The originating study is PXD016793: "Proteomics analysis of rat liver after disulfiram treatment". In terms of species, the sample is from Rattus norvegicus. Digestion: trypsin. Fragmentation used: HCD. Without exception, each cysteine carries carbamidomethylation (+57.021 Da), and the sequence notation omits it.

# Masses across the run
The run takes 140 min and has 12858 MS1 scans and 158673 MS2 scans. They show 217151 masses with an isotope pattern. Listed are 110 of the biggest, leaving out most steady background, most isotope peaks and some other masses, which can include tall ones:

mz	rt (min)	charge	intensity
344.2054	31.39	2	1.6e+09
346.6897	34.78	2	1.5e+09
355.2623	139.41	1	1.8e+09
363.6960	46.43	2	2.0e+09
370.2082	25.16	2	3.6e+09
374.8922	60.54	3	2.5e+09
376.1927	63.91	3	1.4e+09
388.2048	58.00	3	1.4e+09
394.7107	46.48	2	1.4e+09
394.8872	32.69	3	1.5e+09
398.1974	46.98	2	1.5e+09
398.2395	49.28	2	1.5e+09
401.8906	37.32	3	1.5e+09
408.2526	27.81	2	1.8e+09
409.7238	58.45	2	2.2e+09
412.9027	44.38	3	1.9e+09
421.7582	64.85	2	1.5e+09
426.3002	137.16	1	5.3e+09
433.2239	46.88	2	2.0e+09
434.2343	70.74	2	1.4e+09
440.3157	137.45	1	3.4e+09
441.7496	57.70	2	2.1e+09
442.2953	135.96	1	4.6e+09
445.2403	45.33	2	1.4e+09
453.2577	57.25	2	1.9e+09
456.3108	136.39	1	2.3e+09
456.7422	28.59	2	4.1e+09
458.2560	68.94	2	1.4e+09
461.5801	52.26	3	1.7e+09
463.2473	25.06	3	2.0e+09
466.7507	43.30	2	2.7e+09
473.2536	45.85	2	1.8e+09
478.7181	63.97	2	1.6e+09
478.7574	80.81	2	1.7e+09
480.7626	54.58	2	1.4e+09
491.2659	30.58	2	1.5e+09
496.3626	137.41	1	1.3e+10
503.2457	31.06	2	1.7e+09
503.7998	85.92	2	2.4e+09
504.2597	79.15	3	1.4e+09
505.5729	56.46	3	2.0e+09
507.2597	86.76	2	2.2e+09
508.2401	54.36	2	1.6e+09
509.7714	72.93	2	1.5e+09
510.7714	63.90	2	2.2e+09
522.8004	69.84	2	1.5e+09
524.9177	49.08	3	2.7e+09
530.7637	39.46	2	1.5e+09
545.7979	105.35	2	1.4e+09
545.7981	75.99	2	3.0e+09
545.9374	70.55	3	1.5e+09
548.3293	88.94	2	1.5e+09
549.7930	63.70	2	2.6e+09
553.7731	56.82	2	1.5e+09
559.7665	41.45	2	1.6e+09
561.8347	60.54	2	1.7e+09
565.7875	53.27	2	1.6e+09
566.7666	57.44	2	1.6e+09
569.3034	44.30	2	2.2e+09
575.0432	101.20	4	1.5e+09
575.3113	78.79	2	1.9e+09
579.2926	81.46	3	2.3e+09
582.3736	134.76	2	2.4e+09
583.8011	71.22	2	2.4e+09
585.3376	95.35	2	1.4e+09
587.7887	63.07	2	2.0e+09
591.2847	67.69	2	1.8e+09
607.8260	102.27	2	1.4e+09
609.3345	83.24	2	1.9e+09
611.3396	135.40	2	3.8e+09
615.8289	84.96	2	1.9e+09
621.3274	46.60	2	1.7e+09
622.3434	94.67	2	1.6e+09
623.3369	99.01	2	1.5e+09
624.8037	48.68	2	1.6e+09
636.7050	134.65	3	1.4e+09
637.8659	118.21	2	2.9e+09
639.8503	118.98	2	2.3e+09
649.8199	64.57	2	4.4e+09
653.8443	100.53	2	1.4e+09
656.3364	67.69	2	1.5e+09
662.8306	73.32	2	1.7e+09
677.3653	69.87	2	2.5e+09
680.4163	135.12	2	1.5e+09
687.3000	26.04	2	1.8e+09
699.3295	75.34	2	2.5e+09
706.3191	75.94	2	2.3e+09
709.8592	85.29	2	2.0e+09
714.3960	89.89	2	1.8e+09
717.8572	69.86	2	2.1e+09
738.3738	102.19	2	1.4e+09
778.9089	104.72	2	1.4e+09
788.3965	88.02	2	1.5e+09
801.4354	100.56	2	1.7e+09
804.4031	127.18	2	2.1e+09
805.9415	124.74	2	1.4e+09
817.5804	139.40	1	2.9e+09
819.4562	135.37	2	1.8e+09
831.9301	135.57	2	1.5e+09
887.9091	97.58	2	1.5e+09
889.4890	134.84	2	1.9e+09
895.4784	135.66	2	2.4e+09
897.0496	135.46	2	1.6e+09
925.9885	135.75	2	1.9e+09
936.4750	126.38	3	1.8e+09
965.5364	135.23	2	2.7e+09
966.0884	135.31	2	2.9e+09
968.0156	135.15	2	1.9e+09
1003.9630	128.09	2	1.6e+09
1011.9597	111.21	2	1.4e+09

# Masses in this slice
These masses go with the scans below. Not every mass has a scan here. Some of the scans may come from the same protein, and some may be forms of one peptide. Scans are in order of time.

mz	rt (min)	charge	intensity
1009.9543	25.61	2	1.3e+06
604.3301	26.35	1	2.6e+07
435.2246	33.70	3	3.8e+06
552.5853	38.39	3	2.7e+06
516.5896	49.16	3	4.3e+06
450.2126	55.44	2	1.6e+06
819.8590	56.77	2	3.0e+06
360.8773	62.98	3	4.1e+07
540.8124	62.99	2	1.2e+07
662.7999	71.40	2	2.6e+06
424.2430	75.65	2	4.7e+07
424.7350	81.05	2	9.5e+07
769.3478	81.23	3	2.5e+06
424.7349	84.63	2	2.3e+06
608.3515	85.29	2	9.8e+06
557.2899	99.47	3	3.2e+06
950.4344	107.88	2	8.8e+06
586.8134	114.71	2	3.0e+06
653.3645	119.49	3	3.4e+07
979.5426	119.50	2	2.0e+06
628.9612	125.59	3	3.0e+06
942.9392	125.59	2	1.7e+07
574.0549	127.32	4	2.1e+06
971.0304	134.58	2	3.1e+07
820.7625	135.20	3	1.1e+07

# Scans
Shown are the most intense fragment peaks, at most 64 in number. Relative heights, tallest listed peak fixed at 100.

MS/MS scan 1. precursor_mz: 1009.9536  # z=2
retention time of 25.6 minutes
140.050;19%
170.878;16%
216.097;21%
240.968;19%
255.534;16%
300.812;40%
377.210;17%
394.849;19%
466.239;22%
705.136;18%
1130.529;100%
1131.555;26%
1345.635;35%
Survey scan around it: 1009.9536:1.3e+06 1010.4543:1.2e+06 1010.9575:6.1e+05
Best match: SQSAGDQSQPTDTTHTTTR 60%
Explained peaks: b2 216.097, y3 377.210, y10 1130.529, y12 1345.635

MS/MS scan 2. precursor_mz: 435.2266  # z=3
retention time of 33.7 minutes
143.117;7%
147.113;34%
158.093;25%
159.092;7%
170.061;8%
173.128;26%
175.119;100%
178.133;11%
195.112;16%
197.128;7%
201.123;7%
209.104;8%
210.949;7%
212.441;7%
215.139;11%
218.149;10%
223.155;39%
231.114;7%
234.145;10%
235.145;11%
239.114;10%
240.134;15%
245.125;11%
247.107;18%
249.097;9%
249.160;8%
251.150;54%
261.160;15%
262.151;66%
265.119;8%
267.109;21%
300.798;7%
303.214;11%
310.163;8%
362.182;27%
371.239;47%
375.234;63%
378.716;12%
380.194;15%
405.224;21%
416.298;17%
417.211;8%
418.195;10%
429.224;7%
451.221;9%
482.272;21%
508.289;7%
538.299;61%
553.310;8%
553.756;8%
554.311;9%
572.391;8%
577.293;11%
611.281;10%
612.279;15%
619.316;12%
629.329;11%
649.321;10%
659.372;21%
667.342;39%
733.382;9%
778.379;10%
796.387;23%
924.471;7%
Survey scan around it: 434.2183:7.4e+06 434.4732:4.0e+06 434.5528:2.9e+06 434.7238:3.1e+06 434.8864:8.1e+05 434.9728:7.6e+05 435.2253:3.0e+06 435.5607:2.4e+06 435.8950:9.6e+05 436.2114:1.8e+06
Best match: HLEKEEYISR 99%
Explained peaks: y1-NH3 158.093, internal IS-CO 173.128, y1 175.119, internal IS 201.123, a2 223.155, y2-NH3 245.125, b2 251.150, y2 262.151, b5-H2O²⁺ 310.163, b3-H2O 362.182, y3 375.234, b3 380.194, precursor-H2O³⁺ 429.224, b4 508.289, y4 538.299, b5-H2O 619.316, y5 667.342, y6-H2O 778.379, y6 796.387, y7 924.471

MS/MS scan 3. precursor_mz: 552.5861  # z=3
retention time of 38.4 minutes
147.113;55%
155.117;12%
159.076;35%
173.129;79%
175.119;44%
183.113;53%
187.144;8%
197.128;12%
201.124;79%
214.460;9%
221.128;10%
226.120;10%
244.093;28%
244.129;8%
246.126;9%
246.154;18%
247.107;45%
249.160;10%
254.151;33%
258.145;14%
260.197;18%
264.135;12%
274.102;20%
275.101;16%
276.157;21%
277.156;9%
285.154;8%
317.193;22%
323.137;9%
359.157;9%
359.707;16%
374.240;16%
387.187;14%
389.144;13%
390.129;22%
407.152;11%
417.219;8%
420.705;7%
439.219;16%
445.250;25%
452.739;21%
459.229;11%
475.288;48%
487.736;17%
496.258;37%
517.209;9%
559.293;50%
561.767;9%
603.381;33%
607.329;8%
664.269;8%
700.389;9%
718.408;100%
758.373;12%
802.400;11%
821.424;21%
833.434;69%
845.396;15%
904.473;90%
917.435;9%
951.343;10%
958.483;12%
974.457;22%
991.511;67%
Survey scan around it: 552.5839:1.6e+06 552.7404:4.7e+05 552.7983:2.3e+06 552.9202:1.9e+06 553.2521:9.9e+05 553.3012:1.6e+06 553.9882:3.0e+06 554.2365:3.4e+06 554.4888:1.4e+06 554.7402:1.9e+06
Best match: QYDQFGDDKNQAAR 99%
Explained peaks: y1 175.119, y2 246.154, a2 264.135, b2-NH3 275.101, y3 317.193, internal DDK 359.157, b3-H2O 389.144, b3-NH3 390.129, b3 407.152, y4 445.250, y8²⁺ 459.229, y9²⁺ 487.736, b4-H2O 517.209, y5 559.293, b5-H2O 664.269, y8 917.435, b8-H2O 951.343, y9 974.457

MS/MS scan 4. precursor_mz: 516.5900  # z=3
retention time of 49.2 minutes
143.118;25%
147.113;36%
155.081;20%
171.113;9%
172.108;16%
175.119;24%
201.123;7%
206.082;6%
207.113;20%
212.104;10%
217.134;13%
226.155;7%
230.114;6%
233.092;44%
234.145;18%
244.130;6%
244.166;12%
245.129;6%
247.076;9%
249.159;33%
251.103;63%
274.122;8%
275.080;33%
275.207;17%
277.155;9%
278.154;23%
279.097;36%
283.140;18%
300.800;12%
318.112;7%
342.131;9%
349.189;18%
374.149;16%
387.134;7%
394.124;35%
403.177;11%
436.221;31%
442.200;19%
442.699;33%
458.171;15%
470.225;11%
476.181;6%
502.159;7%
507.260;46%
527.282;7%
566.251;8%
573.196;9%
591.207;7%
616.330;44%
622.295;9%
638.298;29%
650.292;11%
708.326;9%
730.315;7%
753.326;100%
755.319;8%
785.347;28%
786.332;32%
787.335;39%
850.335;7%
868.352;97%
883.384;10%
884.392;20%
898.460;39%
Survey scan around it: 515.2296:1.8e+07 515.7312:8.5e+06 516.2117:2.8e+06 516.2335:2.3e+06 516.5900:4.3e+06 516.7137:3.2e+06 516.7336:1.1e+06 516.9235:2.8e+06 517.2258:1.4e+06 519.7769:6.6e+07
Best match: YLCNVPGQPEDKK 90%
Explained peaks: y1 147.113, a2 249.159, y2 275.207, b2 277.155, y5 616.330, b5 650.292, b6-NH3 730.315, y8 898.460

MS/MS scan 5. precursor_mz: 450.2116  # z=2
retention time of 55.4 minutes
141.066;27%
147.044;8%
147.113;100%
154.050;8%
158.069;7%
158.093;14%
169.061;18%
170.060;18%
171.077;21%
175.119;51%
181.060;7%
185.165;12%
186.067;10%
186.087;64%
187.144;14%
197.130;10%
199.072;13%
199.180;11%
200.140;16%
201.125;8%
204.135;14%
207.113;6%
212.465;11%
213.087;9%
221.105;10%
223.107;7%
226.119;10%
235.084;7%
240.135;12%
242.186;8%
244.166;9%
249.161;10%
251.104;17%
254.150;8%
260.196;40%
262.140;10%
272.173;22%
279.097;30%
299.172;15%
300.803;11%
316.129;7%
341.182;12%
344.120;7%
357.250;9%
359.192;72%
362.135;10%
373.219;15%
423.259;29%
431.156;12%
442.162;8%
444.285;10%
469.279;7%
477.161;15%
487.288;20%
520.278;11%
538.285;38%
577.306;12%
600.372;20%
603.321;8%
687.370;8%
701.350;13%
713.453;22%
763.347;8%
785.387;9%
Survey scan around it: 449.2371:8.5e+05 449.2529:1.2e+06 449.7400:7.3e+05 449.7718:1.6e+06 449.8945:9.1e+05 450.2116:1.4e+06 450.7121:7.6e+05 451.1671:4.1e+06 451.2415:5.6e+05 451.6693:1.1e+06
Best match: (-18.01)-ESYDYLK 75%
Explained peaks: y1 147.113, a2 171.077, b2-H2O 181.060, b2 199.072, y2-H2O 242.186, y2 260.196, b3-H2O 344.120, b3 362.135, y3 423.259, internal YDY 442.162, b4 477.161, y4-H2O 520.278, y4 538.285, y5 701.350

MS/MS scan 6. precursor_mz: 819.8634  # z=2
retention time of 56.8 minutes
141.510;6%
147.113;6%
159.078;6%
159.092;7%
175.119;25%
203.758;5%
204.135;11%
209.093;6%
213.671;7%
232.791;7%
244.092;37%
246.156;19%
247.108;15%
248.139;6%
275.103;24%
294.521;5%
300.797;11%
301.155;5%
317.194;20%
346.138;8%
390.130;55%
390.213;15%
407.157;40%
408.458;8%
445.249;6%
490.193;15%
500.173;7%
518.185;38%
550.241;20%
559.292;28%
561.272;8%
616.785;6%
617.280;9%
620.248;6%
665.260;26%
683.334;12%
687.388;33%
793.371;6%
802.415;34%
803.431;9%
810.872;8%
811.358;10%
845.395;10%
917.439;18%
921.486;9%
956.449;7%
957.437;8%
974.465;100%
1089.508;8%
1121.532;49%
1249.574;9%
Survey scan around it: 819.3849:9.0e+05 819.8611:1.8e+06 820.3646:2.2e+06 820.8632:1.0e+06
Relative to scan 3, this peptide measures about 17.02 Da lighter. The peaks in common include that scan's y1, y2, y3, y4, y5, y8 and y9. Moved by the same mass: scan 3's b3 to 390.130.
Best match: (-17.03)-QYDQFGDDKNQAAR 99%
Explained peaks: y1 175.119, internal DQ 244.092, y2 246.156, a2 247.108, b2 275.103, y3 317.194, b3 390.130, internal YDQ 407.157, y4 445.249, a4 490.193, b4-H2O 500.173, b4 518.185, y5 559.292, y10²⁺ 561.272, y11-NH3²⁺ 616.785, b5 665.260, y6 687.388, y7 802.415, precursor-NH3²⁺ 811.358, y8 917.439, y9-H2O 956.449, y9-NH3 957.437, y9 974.465, y10 1121.532, y11 1249.574

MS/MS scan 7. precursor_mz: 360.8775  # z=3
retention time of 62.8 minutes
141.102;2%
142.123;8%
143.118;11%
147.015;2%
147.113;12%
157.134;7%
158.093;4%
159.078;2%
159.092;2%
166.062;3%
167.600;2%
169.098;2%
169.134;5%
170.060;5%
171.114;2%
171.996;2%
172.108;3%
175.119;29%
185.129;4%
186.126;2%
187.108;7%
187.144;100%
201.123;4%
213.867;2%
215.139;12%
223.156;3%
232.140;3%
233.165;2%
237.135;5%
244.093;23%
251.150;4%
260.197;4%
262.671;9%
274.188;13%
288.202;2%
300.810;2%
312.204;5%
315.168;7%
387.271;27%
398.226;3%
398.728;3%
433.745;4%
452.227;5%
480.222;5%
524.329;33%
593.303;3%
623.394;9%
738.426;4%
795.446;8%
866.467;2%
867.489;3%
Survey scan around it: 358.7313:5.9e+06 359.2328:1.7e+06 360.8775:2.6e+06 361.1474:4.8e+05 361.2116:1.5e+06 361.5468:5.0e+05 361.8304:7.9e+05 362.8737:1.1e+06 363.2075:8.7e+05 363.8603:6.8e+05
Best match: TLAGDVHIVR 99%
Explained peaks: internal LA-CO 157.134, y1-NH3 158.093, y1 175.119, internal LA 185.129, a2 187.144, b2 215.139, internal HI-CO 223.156, internal VH 237.135, internal AGD 244.093, internal HI 251.150, y4²⁺ 262.671, y2 274.188, y5²⁺ 312.204, y3 387.271, y7²⁺ 398.226, y7²⁺ M+1 398.728, y8²⁺ 433.745, y4 524.329, y5 623.394, y6 738.426, y7 795.446

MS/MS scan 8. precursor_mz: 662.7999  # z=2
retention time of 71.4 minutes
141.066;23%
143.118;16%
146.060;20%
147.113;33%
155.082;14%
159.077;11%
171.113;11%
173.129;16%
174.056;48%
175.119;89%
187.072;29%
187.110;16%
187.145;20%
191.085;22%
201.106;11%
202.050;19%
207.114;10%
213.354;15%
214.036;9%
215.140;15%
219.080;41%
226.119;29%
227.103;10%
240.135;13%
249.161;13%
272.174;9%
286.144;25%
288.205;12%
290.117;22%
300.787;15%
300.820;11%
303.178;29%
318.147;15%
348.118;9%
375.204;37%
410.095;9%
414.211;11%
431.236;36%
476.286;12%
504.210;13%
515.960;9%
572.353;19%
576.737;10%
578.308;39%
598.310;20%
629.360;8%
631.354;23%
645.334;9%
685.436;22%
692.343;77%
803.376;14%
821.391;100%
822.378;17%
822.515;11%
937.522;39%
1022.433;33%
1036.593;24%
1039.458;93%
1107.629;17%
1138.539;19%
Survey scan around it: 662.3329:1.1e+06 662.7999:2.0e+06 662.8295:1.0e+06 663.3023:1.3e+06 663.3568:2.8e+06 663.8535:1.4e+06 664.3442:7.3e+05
Best match: ADVW(+31.99)ENFQQR 90%
Explained peaks: a2 159.077, y1 175.119, b2 187.072, b3 286.144, y2 303.178, internal VW(+31.99) 318.147, internal W(+31.99)E 348.118, y3-NH3 414.211, y3 431.236, b4 504.210, y4 578.308, y5 692.343, y6-H2O 803.376, y6 821.391, b8 1022.433, y7 1039.458, y8 1138.539

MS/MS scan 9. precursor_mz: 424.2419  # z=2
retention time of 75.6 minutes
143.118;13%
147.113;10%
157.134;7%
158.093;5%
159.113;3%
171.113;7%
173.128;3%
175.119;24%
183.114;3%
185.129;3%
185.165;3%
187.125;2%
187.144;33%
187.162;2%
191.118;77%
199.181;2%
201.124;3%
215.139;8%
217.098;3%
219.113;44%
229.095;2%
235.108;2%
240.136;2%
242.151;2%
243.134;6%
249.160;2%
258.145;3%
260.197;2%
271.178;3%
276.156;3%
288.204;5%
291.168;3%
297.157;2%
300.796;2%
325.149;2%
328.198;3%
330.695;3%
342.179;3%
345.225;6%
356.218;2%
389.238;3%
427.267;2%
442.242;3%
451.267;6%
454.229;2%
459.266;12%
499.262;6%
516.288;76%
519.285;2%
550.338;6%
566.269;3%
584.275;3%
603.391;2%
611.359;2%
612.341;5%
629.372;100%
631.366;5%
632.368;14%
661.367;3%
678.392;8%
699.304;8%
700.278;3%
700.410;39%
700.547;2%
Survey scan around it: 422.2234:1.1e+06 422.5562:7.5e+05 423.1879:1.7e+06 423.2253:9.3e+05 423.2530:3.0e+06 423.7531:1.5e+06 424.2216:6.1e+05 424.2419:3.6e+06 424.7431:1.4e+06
Best match: FALGNGLR 99%
Explained peaks: internal LG-CO 143.118, internal AL-CO 157.134, y1-NH3 158.093, internal LG 171.113, y1 175.119, internal AL 185.129, a2 191.118, b2 219.113, internal GNG 229.095, internal ALG 242.151, y2-NH3 271.178, y2 288.204, y3-NH3 328.198, internal LGNG 342.179, y3 345.225, y4-NH3 442.242, y4 459.266, y5-NH3 499.262, y5 516.288, y6-NH3 612.341, y6 629.372, y7 700.410

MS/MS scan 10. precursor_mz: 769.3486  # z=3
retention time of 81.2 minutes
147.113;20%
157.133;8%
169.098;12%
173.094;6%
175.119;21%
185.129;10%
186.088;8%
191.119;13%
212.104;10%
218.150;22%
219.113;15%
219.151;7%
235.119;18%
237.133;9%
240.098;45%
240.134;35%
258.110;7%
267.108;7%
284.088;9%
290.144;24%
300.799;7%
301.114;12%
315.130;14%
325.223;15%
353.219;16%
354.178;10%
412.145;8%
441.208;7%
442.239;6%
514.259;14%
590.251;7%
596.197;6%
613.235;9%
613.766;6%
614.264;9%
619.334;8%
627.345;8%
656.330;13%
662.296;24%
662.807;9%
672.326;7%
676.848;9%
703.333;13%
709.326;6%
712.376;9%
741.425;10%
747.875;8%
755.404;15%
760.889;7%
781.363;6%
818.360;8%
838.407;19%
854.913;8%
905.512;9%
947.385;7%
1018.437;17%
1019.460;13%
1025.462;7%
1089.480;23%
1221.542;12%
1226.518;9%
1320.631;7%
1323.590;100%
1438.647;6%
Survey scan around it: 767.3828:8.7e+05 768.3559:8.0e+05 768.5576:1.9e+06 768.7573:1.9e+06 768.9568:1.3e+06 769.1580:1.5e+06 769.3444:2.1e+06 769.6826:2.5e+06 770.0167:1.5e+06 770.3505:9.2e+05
Best match: (+42.01)-SQGDSNPAAIPHAAEDIQGDDR 99%
Explained peaks: internal AI-CO 157.133, internal PA 169.098, y1 175.119, internal AI 185.129, internal QG 186.088, internal NP 212.104, internal PH 235.119, b2-H2O 240.098, internal PAA 240.134, b2 258.110, y2 290.144, internal QGD 301.114, b3 315.130, internal PAAI 353.219, internal NPAA 354.178, b4-H2O 412.145, y5 590.251, y11²⁺ 613.766, y11²⁺ M+1 614.264, y12²⁺ 662.296, y6 703.333, y15-NH3²⁺ 781.363, y7 818.360, y16²⁺ 838.407, y9 1018.437, y10 1089.480, y11 1226.518, y12 1323.590

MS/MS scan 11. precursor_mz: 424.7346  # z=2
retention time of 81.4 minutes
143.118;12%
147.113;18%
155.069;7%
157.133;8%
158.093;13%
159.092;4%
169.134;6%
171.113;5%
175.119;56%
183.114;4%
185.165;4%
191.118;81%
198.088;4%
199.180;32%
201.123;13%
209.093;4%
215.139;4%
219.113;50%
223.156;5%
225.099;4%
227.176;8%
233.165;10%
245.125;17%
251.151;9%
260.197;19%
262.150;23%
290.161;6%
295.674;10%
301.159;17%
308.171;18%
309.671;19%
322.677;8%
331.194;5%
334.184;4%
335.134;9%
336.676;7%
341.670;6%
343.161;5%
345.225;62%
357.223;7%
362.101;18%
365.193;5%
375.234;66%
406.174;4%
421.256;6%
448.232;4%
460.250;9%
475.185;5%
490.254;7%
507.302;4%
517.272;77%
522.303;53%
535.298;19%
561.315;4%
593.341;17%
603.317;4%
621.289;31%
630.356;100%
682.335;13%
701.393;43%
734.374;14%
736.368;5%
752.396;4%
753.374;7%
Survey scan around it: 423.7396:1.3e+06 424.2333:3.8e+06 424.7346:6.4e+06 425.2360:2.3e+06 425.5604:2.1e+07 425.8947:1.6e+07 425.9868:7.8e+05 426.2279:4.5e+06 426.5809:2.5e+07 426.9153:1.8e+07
Compared with scan 9, this peptide measures about 0.99 Da heavier. The peaks in common include that scan's b2, y1 and y3. Shifted by that mass: scan 9's y4 to 460.250, y5 to 517.272, y6 to 630.356, y7 to 701.393.
Best match: FALGN(+0.98)GLR 99%
Explained peaks: internal LG-CO 143.118, y1-NH3 158.093, internal LG 171.113, y1 175.119, a2 191.118, b2 219.113, internal LGN(+0.98)G 343.161, y3 345.225, y4 460.250, y5 517.272, y6 630.356, y7 701.393

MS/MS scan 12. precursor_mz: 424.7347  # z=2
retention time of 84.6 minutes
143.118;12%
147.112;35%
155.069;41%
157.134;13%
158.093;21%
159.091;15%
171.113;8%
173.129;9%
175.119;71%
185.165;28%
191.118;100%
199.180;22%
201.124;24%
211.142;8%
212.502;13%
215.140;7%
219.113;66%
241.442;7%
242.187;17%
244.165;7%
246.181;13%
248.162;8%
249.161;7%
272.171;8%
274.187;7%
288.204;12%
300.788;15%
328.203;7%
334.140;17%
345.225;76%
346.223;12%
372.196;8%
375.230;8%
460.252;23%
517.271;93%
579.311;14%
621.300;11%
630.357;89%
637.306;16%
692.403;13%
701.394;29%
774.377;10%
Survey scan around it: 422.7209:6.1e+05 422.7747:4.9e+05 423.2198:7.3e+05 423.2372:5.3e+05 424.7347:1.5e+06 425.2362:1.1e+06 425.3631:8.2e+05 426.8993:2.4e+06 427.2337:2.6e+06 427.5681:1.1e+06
The same precursor as scan 11, but 3 min later. The peaks in common include that scan's b2, y1, y3, y4, y5, y6 and y7.
Best match: FALGN(+0.98)GLR 99%
Explained peaks: internal LG-CO 143.118, y1-NH3 158.093, internal LG 171.113, y1 175.119, a2 191.118, b2 219.113, y2 288.204, y3 345.225, y4 460.252, y5 517.271, y6 630.357, y7 701.394

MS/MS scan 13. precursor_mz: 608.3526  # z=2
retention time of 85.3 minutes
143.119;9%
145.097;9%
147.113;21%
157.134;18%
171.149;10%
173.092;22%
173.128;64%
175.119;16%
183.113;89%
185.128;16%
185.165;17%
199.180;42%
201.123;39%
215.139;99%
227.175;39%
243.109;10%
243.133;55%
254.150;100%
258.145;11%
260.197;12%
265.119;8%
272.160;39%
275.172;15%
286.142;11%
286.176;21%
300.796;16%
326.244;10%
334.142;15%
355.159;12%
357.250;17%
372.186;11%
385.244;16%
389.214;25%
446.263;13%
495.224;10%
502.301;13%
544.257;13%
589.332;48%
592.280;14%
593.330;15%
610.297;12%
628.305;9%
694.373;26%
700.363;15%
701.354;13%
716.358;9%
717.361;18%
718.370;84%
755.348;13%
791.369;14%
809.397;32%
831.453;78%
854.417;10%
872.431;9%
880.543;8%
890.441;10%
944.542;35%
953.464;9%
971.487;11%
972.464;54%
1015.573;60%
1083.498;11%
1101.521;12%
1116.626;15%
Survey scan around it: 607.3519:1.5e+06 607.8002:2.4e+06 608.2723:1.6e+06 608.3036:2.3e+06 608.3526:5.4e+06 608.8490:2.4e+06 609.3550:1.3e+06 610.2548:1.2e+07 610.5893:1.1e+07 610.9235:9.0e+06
Best match: VTALIESLNQK 99%
Explained peaks: internal TA-CO 145.097, y1 147.113, internal AL-CO 157.134, internal TA 173.092, a2 173.128, b2-H2O 183.113, internal AL 185.128, internal LI-CO 199.180, b2 201.123, internal LI 227.175, internal NQ 243.109, b3-H2O 254.150, y2-NH3 258.145, b3 272.160, y2 275.172, internal TAL 286.176, a4 357.250, y3-NH3 372.186, b4 385.244, y3 389.214, y4 502.301, y5 589.332, y6-H2O 700.363, y6-NH3 701.354, y6 718.370, y7 831.453, y8 944.542, y9 1015.573, y10 1116.626
Another precursor seems to contribute: IEYDTFGELK/2 at m/z 607.80, with b2 243.133, y2 260.197, y4 446.263, y5 593.330, y6 694.373, y8 972.464

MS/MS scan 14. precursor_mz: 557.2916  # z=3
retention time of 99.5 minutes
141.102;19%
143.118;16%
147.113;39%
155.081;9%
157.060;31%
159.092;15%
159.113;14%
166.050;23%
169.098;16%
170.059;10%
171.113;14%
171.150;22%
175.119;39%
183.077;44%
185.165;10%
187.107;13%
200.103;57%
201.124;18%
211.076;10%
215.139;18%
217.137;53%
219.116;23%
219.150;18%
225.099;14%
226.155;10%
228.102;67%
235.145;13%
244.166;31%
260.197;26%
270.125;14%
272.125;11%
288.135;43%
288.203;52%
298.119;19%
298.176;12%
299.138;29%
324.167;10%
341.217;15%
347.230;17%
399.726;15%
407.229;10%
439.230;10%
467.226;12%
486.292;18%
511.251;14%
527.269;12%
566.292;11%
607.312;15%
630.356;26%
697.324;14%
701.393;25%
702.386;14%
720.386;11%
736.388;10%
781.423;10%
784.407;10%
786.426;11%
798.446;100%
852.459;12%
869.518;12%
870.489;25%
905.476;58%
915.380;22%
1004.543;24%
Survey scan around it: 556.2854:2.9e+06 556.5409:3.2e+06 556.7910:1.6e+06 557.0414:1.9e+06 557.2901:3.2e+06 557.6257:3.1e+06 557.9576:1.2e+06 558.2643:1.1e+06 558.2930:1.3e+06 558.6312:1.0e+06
Best match: AQLESHVGQLMESLK 99%
Explained peaks: y1 147.113, b2-NH3 183.077, b2 200.103, y2 260.197, internal SHV 324.167, y3 347.230, b9-NH3²⁺ 467.226, b5-H2O 511.251, y5 607.312, b13-NH3²⁺ 697.324, y6-H2O 702.386, y8 905.476, y9 1004.543

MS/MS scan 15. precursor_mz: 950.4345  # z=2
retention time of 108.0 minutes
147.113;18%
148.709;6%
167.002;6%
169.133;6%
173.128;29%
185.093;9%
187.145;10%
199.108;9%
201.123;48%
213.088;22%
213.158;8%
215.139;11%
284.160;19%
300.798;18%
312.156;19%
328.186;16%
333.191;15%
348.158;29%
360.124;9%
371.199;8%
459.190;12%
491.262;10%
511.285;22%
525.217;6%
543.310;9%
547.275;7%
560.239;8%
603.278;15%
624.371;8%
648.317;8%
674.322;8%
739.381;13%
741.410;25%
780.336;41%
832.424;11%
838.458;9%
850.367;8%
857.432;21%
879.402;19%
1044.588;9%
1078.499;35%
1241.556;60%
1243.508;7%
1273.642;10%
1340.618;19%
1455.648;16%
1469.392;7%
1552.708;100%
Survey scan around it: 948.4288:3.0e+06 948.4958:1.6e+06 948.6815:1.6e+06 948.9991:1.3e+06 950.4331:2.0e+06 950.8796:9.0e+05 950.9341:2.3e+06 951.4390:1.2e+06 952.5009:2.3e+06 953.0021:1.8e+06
Best match: SLM(+15.99)PDVYQAVCEGTWK 99%
Explained peaks: y1 147.113, a2 173.128, internal PD-CO 185.093, b2 201.123, internal PD 213.088, b3-CH4SO 284.160, internal PDV 312.156, y2 333.191, b3 348.158, internal M(+15.99)PD 360.124, internal M(+15.99)PDV 459.190, y4 491.262, b5 560.239, y5-NH3 603.278, y6 780.336, y14²⁺ 850.367, y7 879.402, y9 1078.499, y10 1241.556, y11 1340.618, y12 1455.648, y13 1552.708

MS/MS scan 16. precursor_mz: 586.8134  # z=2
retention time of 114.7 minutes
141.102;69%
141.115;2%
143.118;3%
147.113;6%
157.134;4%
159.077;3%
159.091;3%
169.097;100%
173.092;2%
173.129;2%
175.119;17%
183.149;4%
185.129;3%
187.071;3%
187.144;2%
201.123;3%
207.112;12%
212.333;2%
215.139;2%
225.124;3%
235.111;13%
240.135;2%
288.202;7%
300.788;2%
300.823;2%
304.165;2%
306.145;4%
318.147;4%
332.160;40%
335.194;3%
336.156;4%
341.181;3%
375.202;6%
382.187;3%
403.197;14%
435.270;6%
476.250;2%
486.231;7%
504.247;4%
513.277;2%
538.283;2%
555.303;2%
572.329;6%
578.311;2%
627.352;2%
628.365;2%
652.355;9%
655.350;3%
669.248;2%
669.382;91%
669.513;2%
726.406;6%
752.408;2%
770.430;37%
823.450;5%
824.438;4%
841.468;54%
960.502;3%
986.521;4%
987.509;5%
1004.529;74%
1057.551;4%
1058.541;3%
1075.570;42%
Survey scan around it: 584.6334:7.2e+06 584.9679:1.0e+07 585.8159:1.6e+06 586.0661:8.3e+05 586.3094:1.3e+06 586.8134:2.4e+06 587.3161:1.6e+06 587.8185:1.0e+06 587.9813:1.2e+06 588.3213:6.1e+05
Best match: PAYATPHFIR 99%
Explained peaks: a2 141.102, b2 169.097, internal AT 173.092, y1 175.119, y2 288.202, a3 304.165, internal AYA 306.145, internal YAT-H2O 318.147, b3 332.160, y5²⁺ 335.194, internal YAT 336.156, a4 375.202, internal PHF 382.187, b4 403.197, y3 435.270, a5 476.250, b5-H2O 486.231, b5 504.247, y9²⁺ 538.283, y4-NH3 555.303, y4 572.329, y5-NH3 652.355, y5 669.382, y6 770.430, y7-H2O 823.450, y7-NH3 824.438, y7 841.468, y8-H2O 986.521, y8-NH3 987.509, y8 1004.529, y9-H2O 1057.551, y9-NH3 1058.541, y9 1075.570

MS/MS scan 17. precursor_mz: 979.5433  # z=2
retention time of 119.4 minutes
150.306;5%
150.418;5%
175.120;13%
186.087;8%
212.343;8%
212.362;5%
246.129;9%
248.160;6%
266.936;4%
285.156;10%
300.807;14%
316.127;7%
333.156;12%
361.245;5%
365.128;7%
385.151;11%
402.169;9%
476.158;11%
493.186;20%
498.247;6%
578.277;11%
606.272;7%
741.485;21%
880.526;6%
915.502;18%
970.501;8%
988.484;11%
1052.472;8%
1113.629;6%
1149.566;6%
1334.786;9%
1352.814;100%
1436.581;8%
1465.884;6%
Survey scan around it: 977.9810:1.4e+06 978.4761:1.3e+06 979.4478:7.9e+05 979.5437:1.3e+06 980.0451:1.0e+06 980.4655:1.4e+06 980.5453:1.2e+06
Best match: QGFCIPVETGKPGLLLTK 90%
Explained peaks: b2 186.087, y2 248.160, b3-NH3 316.127, b3 333.156, y3 361.245, internal GFC 365.128, b4-NH3 476.158, b4 493.186, a5 578.277, b5 606.272, y7 741.485, y17²⁺ 915.502, y13-H2O 1334.786, y13 1352.814, y14 1465.884

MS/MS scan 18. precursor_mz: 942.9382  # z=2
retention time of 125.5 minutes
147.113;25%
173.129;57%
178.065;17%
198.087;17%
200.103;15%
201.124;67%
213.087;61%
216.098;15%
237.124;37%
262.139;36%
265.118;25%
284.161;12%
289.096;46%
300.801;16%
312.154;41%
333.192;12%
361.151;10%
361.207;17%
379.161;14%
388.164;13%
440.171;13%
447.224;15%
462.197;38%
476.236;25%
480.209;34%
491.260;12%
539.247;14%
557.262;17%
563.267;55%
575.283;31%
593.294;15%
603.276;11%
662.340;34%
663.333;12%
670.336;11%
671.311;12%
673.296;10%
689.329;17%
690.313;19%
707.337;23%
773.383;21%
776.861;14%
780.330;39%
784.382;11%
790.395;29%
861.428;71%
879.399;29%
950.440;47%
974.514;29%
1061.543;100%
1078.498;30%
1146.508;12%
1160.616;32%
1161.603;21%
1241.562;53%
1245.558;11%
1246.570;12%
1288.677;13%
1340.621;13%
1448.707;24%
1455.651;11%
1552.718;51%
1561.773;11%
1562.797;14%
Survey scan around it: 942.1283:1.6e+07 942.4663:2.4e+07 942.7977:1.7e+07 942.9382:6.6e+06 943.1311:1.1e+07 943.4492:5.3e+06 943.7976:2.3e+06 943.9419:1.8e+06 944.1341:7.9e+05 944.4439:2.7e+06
Best match: SLMPDVYQAVCEGTWK selected as M+1 99%
Explained peaks: y1 147.113, a2 173.129, b2 201.124, internal PDV 312.154, y2 333.192, y4 491.260, y5-NH3 603.276, y13²⁺ 776.861, y6 780.330, y7 879.399, y8 950.440, y9 1078.498, y10 1241.562, b11-H2O 1246.570, y11 1340.621, y12 1455.651, y13 1552.718

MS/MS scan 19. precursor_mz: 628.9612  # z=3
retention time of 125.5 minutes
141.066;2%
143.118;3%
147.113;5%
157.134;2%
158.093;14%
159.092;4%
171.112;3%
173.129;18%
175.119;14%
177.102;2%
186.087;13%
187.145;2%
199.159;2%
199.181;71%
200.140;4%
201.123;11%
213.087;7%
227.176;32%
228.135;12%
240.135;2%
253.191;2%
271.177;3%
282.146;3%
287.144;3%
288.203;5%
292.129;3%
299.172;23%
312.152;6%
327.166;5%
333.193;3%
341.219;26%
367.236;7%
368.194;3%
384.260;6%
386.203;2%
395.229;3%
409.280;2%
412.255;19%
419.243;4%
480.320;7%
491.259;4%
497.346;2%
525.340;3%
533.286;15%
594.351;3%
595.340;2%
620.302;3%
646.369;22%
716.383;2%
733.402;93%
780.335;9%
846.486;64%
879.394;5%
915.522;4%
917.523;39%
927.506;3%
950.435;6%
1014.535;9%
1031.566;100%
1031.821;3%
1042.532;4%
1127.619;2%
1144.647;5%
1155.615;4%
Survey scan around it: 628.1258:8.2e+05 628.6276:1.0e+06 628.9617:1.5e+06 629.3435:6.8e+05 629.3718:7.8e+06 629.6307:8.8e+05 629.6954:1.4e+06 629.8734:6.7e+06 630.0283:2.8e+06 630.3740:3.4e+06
Best match: SLMPDVYQAVCEGTWK selected as M+1 90%
Explained peaks: y1 147.113, immonium W 159.092, a2 173.129, b2 201.123, y2 333.193, y4 491.259, y5 620.302, y6 780.335, y7 879.394, y8 950.435

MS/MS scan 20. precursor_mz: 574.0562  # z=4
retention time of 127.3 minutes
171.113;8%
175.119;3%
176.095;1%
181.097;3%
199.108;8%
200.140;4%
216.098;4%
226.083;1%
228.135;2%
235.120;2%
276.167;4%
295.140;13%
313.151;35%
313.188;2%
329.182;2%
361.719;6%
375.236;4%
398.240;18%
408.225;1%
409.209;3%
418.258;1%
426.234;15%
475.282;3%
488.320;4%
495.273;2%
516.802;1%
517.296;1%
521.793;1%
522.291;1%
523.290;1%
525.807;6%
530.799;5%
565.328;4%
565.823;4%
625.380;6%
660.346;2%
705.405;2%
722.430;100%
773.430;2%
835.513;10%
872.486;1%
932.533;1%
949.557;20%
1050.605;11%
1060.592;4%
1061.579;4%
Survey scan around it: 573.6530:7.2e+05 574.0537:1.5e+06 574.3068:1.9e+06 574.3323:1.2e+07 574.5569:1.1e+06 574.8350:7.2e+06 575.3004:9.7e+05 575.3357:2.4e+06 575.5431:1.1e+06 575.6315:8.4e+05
Best match: FHSVPAFVLASDLTVDVPGHGK 60%
Explained peaks: y5 495.273

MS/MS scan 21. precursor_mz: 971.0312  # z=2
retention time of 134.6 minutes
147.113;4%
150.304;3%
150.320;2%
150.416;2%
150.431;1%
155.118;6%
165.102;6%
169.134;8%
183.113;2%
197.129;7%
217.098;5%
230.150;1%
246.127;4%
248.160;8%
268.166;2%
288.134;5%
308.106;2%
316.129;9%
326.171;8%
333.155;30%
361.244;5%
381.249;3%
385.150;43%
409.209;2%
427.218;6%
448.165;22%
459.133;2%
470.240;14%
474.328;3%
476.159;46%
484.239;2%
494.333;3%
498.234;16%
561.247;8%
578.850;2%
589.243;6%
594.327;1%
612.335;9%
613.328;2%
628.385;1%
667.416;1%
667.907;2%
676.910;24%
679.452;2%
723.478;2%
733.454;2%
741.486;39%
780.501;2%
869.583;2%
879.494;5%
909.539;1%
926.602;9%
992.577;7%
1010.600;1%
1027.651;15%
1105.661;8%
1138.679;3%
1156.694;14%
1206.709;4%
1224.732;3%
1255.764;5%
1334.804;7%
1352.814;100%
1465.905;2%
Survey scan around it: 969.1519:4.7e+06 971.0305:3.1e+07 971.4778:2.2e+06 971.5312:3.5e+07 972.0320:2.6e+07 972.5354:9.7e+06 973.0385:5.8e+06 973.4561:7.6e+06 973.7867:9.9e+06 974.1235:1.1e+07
Against scan 17, this peptide measures about 17.02 Da lighter. Recurring here: scan 17's y2, y3, y7, y13 and y14. Shifted by that mass: that scan's b3 to 316.129, b4 to 476.159, b5 to 589.243.
Best match: (-17.03)-QGFCIPVETGKPGLLLTK 99%
Explained peaks: y1 147.113, internal PV-CO 169.134, internal PV 197.129, y2-H2O 230.150, y2 248.160, internal PGL 268.166, a3 288.134, internal FC 308.106, b3 316.129, internal PVE 326.171, y3 361.244, internal PGLL 381.249, internal PVET 427.218, a4 448.165, b4-NH3 459.133, internal CIPV 470.240, y4 474.328, b4 476.159, internal PVETG 484.239, internal PGLLL 494.333, a5 561.247, y11²⁺ 578.850, b5 589.243, internal PVETGK 612.335, y12²⁺ 628.385, y13-H2O²⁺ 667.907, y13²⁺ 676.910, y7-H2O 723.478, y14²⁺ 733.454, y7 741.486, y8 869.583, y9 926.602, y10 1027.651, y11-H2O 1138.679, y11 1156.694, y12 1255.764, y13-H2O 1334.804, y13 1352.814, y14 1465.905

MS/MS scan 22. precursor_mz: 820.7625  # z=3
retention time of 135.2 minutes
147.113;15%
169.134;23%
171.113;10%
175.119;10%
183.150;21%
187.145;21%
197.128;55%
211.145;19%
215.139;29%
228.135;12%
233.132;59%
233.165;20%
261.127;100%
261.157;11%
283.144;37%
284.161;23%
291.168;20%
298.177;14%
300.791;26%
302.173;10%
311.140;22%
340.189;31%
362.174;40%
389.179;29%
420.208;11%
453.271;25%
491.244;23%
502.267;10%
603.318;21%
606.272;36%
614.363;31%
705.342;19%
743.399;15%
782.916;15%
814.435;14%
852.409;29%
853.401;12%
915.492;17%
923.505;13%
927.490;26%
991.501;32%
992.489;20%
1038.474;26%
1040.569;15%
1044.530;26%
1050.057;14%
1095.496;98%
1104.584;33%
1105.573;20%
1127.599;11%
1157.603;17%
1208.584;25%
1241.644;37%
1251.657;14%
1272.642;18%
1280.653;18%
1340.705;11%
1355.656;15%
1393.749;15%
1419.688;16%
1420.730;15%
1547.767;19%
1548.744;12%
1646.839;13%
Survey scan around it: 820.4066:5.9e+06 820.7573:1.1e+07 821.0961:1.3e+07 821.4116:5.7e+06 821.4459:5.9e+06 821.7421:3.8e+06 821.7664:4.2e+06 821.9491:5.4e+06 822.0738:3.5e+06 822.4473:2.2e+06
Best match: M(+15.99)LTPLELVQFDIETAEPVRDK 99%
Explained peaks: y1 147.113, b2-CH4SO 197.128, a2 233.132, b2 261.127, b3-CH4SO 298.177, internal PLE 340.189, b3 362.174, internal PLEL 453.271, y5 614.363, y6 743.399, b7 814.435, y8 915.492, y9 1044.530, y18²⁺ 1050.057, y10 1157.603, y11 1272.642, y12 1419.688, y13 1547.767, b14 1646.839

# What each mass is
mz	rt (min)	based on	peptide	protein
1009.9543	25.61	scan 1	SQSAGDQSQPTDTTHTTTR (uncertain)	Dnajb12, if the peptide is right
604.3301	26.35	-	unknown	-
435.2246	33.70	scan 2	HLEKEEYISR	Golga2
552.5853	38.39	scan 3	QYDQFGDDKNQAAR	Dnajb12
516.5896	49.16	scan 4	YLCNVPGQPEDKK	Slc27a5
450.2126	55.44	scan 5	(-18.01)-ESYDYLK (uncertain)	Vps29, if the peptide is right
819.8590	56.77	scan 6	(-17.03)-QYDQFGDDKNQAAR	Dnajb12
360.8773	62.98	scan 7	TLAGDVHIVR	Vps29
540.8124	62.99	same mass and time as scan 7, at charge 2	TLAGDVHIVR	Vps29
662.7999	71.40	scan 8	ADVW(+31.99)ENFQQR	Slc27a5
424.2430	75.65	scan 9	FALGNGLR	Slc27a5
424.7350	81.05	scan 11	FALGN(+0.98)GLR	Slc27a5
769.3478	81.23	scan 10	(+42.01)-SQGDSNPAAIPHAAEDIQGDDR	Pafah1b2
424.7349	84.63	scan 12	FALGN(+0.98)GLR	Slc27a5
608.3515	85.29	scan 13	VTALIESLNQK	Dnajb12
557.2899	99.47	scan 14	AQLESHVGQLMESLK	Golga2
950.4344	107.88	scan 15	SLM(+15.99)PDVYQAVCEGTWK	Slc27a5
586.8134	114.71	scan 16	PAYATPHFIR	Slc27a5
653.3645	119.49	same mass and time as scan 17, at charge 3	QGFCIPVETGKPGLLLTK	Slc27a5
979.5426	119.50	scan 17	QGFCIPVETGKPGLLLTK	Slc27a5
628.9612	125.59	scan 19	SLMPDVYQAVCEGTWK selected as M+1	Slc27a5
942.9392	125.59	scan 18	SLMPDVYQAVCEGTWK selected as M+1	Slc27a5
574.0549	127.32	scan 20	FHSVPAFVLASDLTVDVPGHGK (uncertain)	L3hypdh, if the peptide is right
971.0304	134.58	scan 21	(-17.03)-QGFCIPVETGKPGLLLTK	Slc27a5
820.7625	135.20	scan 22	M(+15.99)LTPLELVQFDIETAEPVRDK	Slc27a5

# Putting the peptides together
- Scans 2 and 14: 2 peptides of Golgin subfamily A member 2 (Golga2, Q62839). These scans cover residues 373-387 and 857-866 of its 998 residues.
- Scans 3, 6 and 13: 2 peptides of DnaJ (Hsp40) homolog, subfamily B, member 12 (Dnajb12, Q5FVC4). These scans cover residues 43-53 and 170-183 of its 378 residues. Scan 1 may belong here too.
- Scans 4, 8, 9, 11, 12, 15, 16, 17, 18, 19, 21 and 22: 7 peptides of Long-chain fatty acid transport protein 5 (Slc27a5, Q9ES38). These scans cover residues 388-400, 405-422, 460-498, 621-630 and 674-689 of its 690 residues.